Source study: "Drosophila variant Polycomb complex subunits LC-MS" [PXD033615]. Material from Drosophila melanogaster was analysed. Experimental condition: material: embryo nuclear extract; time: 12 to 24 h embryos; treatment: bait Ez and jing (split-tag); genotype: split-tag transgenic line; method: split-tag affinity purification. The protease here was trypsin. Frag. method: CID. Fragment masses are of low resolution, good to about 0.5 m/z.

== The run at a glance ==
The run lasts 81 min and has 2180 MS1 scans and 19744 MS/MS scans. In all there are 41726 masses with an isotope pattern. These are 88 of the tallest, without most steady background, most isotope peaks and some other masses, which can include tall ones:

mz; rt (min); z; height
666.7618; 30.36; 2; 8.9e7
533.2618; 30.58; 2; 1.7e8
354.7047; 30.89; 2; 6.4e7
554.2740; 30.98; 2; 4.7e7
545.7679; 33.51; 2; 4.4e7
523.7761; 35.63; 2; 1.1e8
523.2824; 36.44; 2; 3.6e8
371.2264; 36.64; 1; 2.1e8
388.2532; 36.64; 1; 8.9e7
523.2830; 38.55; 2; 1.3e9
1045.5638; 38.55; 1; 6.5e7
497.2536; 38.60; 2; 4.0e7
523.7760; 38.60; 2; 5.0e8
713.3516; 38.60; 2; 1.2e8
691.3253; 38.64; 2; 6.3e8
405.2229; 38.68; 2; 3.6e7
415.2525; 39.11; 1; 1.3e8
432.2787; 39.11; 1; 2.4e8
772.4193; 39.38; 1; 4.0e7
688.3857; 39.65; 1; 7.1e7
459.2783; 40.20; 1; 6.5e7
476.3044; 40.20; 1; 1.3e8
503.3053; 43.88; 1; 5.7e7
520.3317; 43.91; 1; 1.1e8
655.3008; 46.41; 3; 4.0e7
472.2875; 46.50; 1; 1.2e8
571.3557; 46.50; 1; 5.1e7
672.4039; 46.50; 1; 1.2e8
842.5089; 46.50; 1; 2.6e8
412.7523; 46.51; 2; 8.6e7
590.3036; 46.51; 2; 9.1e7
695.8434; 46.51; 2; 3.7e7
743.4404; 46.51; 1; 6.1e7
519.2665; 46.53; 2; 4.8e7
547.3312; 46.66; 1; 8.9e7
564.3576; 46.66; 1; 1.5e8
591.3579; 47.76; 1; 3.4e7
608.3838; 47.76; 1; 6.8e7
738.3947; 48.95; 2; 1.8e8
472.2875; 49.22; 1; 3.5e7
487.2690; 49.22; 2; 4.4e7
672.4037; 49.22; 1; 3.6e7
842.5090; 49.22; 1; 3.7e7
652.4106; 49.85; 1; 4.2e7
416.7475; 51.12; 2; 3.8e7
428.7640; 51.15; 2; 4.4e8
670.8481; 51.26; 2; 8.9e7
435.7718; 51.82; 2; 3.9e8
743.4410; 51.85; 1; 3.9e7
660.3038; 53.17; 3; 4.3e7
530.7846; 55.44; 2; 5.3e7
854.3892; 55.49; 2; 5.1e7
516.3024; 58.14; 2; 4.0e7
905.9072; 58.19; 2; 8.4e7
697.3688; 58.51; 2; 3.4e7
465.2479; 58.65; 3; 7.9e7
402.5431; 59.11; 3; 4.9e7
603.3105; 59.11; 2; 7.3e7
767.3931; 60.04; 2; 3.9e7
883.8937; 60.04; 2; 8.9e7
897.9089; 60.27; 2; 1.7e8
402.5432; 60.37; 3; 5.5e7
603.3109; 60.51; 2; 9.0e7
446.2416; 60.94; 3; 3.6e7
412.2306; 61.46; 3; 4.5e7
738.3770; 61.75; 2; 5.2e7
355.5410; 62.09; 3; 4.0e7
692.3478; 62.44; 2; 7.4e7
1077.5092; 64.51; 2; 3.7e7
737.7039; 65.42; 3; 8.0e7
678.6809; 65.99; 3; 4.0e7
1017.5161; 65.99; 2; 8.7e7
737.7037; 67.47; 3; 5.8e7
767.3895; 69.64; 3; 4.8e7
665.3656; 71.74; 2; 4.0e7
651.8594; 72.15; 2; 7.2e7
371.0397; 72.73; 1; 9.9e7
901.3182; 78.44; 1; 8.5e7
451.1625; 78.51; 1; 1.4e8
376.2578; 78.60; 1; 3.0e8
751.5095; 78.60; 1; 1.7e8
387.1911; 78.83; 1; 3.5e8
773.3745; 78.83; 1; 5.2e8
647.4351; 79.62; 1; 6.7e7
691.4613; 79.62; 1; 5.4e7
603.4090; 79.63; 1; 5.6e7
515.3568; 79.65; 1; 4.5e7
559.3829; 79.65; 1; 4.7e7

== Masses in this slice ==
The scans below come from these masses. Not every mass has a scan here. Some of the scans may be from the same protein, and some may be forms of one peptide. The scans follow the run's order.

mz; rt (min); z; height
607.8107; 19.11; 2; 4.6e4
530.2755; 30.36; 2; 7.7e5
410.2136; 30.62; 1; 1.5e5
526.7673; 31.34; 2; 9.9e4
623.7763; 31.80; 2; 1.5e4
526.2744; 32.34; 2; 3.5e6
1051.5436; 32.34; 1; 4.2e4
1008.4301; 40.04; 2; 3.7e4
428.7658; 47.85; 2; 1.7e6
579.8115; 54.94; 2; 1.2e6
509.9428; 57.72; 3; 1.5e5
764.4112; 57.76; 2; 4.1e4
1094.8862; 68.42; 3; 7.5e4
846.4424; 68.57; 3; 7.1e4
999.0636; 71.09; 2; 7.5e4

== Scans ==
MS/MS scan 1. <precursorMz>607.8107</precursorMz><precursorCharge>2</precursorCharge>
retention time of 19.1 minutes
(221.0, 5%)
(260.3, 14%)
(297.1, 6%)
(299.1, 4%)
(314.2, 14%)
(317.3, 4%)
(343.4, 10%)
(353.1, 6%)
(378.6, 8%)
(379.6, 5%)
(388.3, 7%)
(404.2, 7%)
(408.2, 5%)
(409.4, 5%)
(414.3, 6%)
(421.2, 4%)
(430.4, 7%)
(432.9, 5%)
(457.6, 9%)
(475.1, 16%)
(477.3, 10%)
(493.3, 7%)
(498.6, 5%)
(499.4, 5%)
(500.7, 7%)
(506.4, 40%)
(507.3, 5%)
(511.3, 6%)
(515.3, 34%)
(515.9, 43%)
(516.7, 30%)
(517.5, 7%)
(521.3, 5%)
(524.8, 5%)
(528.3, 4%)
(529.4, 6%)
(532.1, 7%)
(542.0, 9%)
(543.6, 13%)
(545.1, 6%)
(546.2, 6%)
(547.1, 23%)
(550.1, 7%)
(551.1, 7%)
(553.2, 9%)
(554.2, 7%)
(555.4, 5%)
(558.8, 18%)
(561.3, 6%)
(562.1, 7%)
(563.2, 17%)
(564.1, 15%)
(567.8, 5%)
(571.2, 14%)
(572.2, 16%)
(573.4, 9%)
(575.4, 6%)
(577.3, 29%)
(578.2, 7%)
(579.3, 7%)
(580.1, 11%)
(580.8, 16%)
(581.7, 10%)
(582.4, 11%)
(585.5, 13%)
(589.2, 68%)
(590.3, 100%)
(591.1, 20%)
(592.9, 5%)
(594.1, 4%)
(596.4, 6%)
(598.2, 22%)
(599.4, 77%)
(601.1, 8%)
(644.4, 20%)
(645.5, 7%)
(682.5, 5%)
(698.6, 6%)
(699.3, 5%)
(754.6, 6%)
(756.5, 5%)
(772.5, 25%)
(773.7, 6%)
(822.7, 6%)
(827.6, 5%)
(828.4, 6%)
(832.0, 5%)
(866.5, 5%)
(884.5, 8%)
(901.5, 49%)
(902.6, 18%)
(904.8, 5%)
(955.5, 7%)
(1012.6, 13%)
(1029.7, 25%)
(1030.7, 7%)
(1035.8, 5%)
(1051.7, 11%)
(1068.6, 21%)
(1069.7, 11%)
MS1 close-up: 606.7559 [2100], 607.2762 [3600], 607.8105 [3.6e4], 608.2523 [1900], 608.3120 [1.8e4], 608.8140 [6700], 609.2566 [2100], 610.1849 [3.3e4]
Fragment matches: {"y2": 260.3, "b3-NH3": 297.1, "b3": 314.2, "y3": 388.3, "y4-NH3": 499.4, "y8-H2O 2+": 506.4, "y8 2+": 515.3, "b5": 571.2, "y5": 644.4, "y5 iso1": 645.5, "b6": 699.3, "y6": 772.5, "y6 iso1": 773.7, "y7-NH3": 884.5, "y7": 901.5, "y7 iso1": 902.6, "b8": 955.5, "y8-NH3": 1012.6, "y8": 1029.7, "y8 iso1": 1030.7, "b9-NH3": 1051.7, "b9": 1068.6, "b9 iso1": 1069.7}
Rank 1: NAQEQQQQLK
P(correct): 99%

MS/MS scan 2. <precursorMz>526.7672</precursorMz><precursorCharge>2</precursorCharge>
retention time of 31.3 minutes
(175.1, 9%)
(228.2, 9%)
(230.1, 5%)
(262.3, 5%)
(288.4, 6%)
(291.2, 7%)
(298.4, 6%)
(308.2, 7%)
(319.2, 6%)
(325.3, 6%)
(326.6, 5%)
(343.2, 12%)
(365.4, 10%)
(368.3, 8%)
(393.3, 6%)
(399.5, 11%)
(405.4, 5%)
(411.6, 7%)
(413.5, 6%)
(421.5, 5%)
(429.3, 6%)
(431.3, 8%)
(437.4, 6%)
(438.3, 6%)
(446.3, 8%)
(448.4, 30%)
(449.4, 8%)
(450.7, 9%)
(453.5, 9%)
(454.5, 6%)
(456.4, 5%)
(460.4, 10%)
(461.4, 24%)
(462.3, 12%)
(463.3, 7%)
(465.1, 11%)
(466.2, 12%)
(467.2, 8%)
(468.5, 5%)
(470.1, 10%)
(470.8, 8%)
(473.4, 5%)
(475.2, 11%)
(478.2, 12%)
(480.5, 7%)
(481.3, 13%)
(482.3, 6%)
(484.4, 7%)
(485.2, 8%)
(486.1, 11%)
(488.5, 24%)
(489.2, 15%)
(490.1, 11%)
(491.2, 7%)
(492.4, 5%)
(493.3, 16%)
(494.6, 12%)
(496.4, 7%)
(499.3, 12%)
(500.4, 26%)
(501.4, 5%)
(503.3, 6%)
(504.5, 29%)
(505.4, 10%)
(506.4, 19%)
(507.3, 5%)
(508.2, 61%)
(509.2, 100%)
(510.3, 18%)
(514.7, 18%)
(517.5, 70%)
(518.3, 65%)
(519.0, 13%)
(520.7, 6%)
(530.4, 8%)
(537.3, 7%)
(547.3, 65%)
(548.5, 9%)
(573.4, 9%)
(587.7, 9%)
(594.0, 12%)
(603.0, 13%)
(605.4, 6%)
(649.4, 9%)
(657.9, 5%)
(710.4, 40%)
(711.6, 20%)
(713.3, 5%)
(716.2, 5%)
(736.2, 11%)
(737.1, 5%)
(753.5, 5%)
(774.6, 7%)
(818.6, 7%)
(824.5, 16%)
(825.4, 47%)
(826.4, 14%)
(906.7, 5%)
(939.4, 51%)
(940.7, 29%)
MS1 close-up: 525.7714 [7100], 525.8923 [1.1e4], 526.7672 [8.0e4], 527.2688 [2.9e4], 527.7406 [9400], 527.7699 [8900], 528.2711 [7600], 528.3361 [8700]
Fragment matches: {"b2": 228.2, "y3": 319.2, "b3-H2O": 325.3, "b3": 343.2, "y4-NH3": 431.3, "y4": 448.4, "y4 iso1": 449.4, "b4-NH3": 489.2, "b4": 506.4, "b4 iso1": 507.3, "p-H2O 2+": 517.5, "y5": 547.3, "y5 iso1": 548.5, "b5": 605.4, "y6": 710.4, "y7": 825.4, "y7 iso1": 826.4, "y8": 939.4}
Rank 1: LNN(deam)YVETAK
P(correct): 85%
Alternative assignments: LN(deam)NYVETAK - 15%
The peaks do not settle the modification site.

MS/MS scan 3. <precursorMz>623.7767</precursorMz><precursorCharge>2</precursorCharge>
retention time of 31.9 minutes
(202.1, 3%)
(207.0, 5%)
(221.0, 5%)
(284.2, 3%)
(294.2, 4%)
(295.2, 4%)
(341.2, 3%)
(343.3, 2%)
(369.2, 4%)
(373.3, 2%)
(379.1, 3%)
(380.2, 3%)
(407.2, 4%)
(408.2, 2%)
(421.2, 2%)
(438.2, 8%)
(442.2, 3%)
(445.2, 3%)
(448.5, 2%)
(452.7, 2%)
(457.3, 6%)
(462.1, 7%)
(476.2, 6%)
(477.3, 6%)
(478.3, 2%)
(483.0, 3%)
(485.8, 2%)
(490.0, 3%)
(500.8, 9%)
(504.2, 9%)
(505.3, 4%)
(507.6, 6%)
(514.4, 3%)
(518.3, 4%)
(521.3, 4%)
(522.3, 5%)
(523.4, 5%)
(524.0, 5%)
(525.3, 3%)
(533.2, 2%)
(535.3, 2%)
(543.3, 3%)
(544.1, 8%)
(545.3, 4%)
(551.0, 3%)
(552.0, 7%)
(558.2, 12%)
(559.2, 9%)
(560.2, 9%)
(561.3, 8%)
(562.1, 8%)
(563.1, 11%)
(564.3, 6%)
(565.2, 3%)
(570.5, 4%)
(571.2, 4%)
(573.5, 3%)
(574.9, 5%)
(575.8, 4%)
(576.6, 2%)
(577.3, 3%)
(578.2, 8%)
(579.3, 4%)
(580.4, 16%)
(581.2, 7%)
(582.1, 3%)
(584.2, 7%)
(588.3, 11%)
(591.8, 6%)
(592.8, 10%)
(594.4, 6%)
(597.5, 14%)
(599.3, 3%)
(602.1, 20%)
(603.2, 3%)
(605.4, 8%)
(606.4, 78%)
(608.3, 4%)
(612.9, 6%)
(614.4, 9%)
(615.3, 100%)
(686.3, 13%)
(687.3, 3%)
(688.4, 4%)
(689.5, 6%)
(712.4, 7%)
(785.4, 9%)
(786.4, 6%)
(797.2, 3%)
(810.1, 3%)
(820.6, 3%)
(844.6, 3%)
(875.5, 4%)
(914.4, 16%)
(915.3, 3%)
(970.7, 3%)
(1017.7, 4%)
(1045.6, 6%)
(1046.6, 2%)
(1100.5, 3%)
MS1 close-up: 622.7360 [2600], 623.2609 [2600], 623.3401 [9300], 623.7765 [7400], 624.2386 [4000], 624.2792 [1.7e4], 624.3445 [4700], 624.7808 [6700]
Fragment matches: {"b2": 202.1, "y2": 294.2, "b4-NH3": 445.2, "y3": 457.3, "b4": 462.1, "b5-H2O": 543.3, "b5-NH3": 544.1, "b5-NH3 iso1": 545.3, "y4": 558.2, "y9 2+": 580.4, "y5": 686.3, "y5 iso1": 687.3, "y6": 785.4, "y7": 914.4, "y7 iso1": 915.3, "b9": 1100.5}
Rank 1: SNMEVQTYM(ox)K
P(correct): 99%

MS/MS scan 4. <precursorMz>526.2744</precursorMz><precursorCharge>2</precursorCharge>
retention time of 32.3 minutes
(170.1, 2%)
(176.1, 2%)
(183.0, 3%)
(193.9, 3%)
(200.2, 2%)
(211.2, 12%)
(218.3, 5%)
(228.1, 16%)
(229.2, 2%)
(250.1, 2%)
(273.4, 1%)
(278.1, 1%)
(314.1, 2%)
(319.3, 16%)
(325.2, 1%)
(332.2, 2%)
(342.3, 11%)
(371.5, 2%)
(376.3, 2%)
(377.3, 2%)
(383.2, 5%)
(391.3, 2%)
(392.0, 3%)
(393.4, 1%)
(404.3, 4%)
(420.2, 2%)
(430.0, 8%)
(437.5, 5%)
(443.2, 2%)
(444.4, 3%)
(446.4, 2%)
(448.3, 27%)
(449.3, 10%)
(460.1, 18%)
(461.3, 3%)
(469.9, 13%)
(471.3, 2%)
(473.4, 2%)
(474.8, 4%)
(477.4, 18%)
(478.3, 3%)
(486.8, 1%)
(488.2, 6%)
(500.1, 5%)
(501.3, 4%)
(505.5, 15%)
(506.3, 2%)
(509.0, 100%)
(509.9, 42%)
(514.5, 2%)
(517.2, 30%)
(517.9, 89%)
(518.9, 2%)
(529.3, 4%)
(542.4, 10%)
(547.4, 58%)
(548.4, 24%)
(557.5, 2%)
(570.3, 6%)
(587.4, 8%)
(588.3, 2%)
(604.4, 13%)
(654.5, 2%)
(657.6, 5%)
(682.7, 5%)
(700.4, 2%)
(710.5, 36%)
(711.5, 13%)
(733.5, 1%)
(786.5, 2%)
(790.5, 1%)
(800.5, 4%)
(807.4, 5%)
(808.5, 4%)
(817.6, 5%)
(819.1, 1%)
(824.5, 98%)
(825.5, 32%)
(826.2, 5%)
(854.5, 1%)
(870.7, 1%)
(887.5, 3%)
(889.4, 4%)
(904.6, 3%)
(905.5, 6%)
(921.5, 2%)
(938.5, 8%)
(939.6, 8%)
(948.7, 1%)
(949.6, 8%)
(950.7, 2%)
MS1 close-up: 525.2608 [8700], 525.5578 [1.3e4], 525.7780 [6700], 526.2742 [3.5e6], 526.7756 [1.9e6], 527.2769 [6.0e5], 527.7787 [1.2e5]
Compared with scan 2, this peptide measures about 0.99 Da lighter. The peaks in common include that scan's b2, y3, y4, y5 and y6.
Fragment matches: {"b2-NH3": 211.2, "y2": 218.3, "b2": 228.1, "y3": 319.3, "b3": 342.3, "y4": 448.3, "y4 iso1": 449.3, "y8 2+": 469.9, "a4": 477.4, "b4": 505.5, "b4 iso1": 506.3, "p-H2O 2+": 517.2, "y5-H2O": 529.3, "y5": 547.4, "y5 iso1": 548.4, "b5-NH3": 587.4, "b5-NH3 iso1": 588.3, "b5": 604.4, "y6": 710.5, "y6 iso1": 711.5, "b6": 733.5, "y7": 824.5, "y7 iso1": 825.5, "b8-H2O": 887.5, "b8": 905.5, "y8-NH3": 921.5, "y8": 938.5}
Rank 1: LNNYVETAK
P(correct): 99%

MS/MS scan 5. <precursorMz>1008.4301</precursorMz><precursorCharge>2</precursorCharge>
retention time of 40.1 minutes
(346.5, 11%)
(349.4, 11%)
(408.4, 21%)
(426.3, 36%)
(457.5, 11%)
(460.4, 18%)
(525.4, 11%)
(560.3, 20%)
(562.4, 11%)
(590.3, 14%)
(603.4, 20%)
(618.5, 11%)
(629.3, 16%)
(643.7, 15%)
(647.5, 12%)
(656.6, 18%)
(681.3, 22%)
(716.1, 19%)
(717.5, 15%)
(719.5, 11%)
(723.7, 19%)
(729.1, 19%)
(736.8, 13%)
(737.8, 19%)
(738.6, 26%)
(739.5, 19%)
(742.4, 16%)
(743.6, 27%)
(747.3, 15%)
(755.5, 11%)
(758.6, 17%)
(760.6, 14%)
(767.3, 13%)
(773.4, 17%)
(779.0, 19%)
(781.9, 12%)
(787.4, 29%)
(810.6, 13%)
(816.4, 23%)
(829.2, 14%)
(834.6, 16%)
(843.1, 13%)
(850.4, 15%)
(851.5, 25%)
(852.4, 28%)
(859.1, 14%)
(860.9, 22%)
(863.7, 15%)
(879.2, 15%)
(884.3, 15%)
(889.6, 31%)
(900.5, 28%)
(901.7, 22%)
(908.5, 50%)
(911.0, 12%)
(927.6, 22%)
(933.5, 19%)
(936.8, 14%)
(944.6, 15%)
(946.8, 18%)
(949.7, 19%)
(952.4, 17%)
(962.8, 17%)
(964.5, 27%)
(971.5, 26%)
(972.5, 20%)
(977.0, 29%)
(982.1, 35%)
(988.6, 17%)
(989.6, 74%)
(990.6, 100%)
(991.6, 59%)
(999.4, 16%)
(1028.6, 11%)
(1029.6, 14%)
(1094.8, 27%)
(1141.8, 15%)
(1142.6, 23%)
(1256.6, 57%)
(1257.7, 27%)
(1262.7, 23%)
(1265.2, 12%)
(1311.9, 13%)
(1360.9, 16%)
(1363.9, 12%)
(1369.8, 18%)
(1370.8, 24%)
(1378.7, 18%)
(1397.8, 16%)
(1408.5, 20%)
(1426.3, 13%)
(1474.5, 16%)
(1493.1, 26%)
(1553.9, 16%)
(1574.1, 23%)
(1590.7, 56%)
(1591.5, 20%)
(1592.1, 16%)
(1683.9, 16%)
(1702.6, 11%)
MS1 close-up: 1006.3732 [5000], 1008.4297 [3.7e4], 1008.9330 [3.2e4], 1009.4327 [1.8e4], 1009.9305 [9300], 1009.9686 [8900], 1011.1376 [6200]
Fragment matches: {"y3": 426.3, "y4": 525.4, "b6-H2O": 629.3, "b6": 647.5, "b7-H2O": 742.4, "b7": 760.6, "b9-NH3": 971.5, "b9-NH3 iso1": 972.5, "b9": 988.6, "p-H2O 2+": 999.4, "y8": 1028.6, "y9": 1142.6, "y10": 1256.6, "y10 iso1": 1257.7, "y11": 1369.8, "b12": 1378.7, "b14": 1590.7}
Rank 1: TSQNSELNNM(ox)QDLVEDY
P(correct): 75%

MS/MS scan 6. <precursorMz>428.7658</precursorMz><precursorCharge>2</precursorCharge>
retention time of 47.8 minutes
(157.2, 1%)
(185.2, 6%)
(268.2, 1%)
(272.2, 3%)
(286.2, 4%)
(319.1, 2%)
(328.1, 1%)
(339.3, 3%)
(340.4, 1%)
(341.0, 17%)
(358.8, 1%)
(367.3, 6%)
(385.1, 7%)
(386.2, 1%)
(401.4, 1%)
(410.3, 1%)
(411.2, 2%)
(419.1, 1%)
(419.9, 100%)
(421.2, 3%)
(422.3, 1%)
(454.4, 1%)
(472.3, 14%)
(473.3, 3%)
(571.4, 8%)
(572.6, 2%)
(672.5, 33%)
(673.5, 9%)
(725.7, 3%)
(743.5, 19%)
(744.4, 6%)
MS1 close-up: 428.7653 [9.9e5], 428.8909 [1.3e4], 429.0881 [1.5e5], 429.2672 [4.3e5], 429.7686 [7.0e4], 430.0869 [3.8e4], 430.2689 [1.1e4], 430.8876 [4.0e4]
Fragment matches: none
Rank 1: none found

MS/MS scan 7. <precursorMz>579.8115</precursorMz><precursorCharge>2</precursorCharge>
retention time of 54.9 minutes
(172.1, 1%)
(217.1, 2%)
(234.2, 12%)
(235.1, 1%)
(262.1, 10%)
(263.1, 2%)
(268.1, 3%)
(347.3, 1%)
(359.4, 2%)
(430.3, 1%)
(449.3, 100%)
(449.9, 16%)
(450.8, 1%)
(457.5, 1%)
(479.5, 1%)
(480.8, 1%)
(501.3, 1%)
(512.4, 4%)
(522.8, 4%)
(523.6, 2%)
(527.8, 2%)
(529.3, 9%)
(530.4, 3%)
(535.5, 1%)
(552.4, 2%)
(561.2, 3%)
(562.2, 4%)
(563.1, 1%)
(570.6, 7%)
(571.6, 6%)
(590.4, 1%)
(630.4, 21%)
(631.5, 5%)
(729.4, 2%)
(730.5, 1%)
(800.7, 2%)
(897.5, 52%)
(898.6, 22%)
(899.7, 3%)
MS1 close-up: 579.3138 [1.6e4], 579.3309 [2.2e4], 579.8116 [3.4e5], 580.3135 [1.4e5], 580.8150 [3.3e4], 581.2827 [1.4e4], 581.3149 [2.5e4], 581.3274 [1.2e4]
Fragment matches: {"a2": 234.2, "b2": 262.1, "y9 2+": 449.3, "b5-NH3": 512.4, "y10 2+": 522.8, "b5": 529.3, "b5 iso1": 530.4, "y6": 630.4, "y6 iso1": 631.5, "y7": 729.4, "y7 iso1": 730.5, "y9": 897.5, "y9 iso1": 898.6}
Rank 1: NFPAVPAN(deam)SLK
P(correct): 95%

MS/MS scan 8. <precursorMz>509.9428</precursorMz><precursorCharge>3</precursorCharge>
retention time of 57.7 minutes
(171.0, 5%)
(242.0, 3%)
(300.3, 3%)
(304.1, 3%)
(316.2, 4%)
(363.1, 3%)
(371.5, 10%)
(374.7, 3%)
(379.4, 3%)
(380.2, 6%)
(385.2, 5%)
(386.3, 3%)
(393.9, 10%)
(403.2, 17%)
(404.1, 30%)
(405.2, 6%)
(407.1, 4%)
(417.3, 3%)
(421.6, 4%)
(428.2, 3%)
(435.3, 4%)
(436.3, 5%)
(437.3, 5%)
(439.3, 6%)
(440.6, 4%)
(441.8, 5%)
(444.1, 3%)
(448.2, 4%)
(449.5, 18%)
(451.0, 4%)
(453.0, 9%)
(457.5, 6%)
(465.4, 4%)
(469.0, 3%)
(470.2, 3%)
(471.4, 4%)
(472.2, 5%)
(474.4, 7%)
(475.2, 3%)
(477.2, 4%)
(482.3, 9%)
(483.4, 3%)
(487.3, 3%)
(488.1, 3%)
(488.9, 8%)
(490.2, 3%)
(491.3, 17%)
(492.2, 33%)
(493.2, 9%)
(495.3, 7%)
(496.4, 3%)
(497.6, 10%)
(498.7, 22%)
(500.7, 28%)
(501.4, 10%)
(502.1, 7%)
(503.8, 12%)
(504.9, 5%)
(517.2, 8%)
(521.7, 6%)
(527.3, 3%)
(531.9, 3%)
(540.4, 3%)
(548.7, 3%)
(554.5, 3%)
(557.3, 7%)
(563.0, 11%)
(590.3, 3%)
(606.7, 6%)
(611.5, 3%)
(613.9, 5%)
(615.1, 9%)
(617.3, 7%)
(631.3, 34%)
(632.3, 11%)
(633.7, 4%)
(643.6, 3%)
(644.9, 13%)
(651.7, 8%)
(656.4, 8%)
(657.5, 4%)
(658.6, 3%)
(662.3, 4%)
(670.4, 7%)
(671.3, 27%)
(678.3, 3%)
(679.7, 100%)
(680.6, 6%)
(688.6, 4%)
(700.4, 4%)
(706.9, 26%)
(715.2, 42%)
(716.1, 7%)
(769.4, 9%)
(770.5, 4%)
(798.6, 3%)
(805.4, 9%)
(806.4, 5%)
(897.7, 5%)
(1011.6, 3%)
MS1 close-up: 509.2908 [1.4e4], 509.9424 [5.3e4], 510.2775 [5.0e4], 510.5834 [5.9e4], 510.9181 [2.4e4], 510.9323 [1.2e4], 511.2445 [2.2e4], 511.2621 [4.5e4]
Fragment matches: {"b3": 300.3, "y3": 404.1, "y3 iso1": 405.2, "b4": 428.2, "b8 2+": 449.5, "y8-H2O 2+": 492.2, "y8 2+": 501.4, "y4": 517.2, "b5": 527.3, "b10 2+": 563.0, "y10 2+": 615.1, "y5": 631.3, "y5 iso1": 632.3, "b6": 656.4, "b6 iso1": 657.5, "y11 2+": 679.7, "y12 2+": 715.2, "b7": 769.4, "b7 iso1": 770.5, "b9": 1011.6}
Rank 1: VAEKVELQNLNDR
P(correct): 99%

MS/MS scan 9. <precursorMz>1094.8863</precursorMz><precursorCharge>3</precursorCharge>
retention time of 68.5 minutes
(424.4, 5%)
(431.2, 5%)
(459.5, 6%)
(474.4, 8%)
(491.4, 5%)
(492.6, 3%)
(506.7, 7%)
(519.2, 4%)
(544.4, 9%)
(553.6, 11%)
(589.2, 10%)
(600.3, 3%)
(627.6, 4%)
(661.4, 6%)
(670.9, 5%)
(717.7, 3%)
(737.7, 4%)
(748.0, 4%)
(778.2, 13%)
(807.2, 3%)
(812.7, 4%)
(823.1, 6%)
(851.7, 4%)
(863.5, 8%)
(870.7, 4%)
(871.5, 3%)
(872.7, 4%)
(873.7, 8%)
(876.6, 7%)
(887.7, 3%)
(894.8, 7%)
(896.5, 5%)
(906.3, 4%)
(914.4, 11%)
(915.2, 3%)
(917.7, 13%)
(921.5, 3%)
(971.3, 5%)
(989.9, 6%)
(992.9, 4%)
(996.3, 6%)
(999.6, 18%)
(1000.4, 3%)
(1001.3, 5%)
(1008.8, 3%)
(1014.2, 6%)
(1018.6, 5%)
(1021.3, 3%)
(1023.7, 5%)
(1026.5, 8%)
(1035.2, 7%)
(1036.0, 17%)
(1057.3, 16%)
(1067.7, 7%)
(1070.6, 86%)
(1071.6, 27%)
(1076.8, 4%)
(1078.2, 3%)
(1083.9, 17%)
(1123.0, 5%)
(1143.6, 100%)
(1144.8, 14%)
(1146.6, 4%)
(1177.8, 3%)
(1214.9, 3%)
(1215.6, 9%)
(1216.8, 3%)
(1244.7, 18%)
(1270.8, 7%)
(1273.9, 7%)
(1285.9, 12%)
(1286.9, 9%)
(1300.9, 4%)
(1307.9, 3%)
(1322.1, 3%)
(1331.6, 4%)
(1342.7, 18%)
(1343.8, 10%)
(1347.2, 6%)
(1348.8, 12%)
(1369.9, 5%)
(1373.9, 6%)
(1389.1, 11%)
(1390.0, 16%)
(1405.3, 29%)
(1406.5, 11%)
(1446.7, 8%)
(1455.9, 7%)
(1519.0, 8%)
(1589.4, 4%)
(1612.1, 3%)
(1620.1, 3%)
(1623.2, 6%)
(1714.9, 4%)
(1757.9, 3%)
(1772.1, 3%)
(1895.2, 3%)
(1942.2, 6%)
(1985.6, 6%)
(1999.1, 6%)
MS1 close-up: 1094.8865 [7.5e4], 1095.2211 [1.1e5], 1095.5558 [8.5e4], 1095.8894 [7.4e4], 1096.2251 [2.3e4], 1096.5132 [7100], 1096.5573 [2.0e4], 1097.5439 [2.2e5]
Fragment matches: {"y4": 474.4, "y5": 589.2, "b15-H2O 2+": 778.2, "b18 2+": 914.4, "y8": 917.7, "b19 2+": 971.3, "b20 2+": 999.6, "b21 2+": 1035.2, "b22 2+": 1070.6, "y10": 1143.6, "b11": 1146.6, "y11": 1214.9, "y12": 1285.9, "y12 iso1": 1286.9, "y13": 1342.7, "y13 iso1": 1343.8, "b28 2+": 1405.3, "y28 2+": 1446.7, "y14": 1455.9, "y16": 1612.1, "y19": 1895.2}
Rank 1: VGYAQEDSPKAEIPSVVGIGAAPETNLDPETK
P(correct): 90%

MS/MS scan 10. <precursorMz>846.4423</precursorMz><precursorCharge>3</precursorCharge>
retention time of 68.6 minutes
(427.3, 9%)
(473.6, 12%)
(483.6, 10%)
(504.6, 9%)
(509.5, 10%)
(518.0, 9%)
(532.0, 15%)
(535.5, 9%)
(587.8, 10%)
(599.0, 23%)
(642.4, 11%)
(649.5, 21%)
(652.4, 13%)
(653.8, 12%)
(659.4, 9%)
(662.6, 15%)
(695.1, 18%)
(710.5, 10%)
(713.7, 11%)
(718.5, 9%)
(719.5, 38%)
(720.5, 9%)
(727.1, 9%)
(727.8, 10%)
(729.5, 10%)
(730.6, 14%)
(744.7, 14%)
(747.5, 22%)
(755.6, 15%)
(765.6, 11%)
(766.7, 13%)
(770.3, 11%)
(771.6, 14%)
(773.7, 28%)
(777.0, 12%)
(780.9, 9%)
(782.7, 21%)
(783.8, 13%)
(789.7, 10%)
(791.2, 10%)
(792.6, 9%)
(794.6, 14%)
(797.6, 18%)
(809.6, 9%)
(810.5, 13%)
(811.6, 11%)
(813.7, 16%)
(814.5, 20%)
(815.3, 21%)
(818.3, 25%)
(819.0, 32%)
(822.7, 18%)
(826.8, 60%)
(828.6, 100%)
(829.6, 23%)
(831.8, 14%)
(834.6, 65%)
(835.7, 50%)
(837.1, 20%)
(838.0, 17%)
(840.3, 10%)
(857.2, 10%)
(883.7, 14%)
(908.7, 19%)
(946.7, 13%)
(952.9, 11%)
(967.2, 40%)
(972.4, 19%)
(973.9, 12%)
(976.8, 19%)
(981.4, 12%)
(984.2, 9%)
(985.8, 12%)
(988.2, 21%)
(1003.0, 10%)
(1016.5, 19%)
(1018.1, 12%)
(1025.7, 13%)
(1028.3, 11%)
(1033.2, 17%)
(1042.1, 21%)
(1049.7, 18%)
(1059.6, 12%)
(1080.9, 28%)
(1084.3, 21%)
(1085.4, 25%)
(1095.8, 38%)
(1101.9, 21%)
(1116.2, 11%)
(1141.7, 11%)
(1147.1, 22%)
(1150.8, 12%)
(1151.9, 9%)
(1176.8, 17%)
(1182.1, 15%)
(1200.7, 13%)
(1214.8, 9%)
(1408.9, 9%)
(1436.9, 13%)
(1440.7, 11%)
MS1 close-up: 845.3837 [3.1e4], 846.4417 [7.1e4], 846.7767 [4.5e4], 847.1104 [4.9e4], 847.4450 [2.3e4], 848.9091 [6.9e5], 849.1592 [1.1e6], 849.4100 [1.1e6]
Fragment matches: {"y4": 473.6, "b12 2+": 662.6, "y13 2+": 729.5, "y7-H2O": 755.6, "b7-NH3": 765.6, "y7": 773.7, "b7": 782.7, "b19 2+": 1033.2, "b10": 1080.9, "y20 2+": 1085.4, "b21 2+": 1147.1, "y11": 1214.8, "b13": 1436.9}
Rank 1: VRIDALNANINELEQANADLNAR
P(correct): 99%

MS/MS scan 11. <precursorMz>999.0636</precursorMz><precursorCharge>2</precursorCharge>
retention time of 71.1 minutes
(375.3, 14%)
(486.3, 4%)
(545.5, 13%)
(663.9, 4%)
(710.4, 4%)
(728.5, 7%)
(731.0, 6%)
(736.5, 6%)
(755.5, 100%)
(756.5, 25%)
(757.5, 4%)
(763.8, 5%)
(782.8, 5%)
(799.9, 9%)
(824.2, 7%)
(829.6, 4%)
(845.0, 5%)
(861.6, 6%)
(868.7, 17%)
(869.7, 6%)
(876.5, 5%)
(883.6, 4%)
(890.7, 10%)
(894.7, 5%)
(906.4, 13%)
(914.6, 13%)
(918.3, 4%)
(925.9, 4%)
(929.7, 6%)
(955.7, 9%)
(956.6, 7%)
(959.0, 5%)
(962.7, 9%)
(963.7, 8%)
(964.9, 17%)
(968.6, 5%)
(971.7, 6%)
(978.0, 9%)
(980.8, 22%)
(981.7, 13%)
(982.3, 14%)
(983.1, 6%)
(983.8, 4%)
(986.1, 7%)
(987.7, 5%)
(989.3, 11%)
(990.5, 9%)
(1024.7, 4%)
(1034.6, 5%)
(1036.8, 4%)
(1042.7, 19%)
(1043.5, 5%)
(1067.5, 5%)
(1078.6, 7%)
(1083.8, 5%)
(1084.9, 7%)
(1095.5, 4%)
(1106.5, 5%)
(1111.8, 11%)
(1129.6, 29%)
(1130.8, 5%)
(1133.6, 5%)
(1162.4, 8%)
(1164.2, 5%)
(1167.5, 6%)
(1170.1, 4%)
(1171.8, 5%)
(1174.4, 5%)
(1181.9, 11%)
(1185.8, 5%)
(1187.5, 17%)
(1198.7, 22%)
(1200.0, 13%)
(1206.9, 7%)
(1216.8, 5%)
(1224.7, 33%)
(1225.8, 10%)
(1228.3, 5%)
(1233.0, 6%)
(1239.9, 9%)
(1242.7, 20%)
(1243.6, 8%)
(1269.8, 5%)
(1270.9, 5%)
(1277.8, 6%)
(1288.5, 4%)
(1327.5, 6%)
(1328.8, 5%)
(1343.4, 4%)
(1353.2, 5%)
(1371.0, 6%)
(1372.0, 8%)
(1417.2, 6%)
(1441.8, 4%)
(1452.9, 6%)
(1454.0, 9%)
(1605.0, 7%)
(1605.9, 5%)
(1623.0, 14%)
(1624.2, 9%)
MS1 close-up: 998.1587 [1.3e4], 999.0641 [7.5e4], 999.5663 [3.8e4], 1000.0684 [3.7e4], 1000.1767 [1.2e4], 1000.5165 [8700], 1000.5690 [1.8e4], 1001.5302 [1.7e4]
Fragment matches: {"y3": 375.3, "y5": 545.5, "b7": 728.5, "y14 2+": 736.5, "y7": 755.5, "y7 iso1": 756.5, "y8": 868.7, "y8 iso1": 869.7, "b9": 914.6, "y9": 955.7, "y9 iso1": 956.6, "b10": 1042.7, "y10": 1083.8, "b11": 1129.6, "y11": 1198.7, "b12-H2O": 1224.7, "b12": 1242.7, "b12 iso1": 1243.6, "y12": 1269.8, "y12 iso1": 1270.9, "b14": 1452.9, "b16-H2O": 1605.0, "b16": 1623.0}
Rank 1: DLIIATTADQSLPIGIEVK
P(correct): 99%

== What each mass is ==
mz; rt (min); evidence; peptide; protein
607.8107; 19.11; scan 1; NAQEQQQQLK; Yp3
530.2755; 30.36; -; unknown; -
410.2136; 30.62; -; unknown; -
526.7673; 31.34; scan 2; LNN(deam)YVETAK (site uncertain); Yp3
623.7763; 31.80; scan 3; SNMEVQTYM(ox)K; Bap55
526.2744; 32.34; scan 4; LNNYVETAK; Yp3
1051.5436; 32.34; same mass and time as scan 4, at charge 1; LNNYVETAK; Yp3
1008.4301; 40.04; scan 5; TSQNSELNNM(ox)QDLVEDY (uncertain); -
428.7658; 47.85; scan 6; unknown; -
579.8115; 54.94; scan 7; NFPAVPAN(deam)SLK; Yp3
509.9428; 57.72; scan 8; VAEKVELQNLNDR; Lam
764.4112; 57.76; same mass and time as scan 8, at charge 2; VAEKVELQNLNDR; Lam
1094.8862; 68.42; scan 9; VGYAQEDSPKAEIPSVVGIGAAPETNLDPETK; Bap55
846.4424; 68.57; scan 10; VRIDALNANINELEQANADLNAR; Lam
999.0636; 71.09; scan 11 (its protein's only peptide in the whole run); DLIIATTADQSLPIGIEVK; Gp210 (rests on one peptide)

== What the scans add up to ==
- Scans 1, 2, 4 and 7: 3 peptides of Vitellogenin-3 (Yp3, P06607). These scans cover residues 105-113, 160-169 and 354-364 of its 420 residues.
- Scans 3 and 9: 2 peptides of Brahma associated protein 55kD (Bap55, Q7K012). These scans cover residues 27-58 and 85-94 of its 425 residues.
- Scans 8 and 10: 2 peptides of Lamin Dm0 (Lam, P08928). These scans cover residues 52-64 and 320-342 of its 622 residues.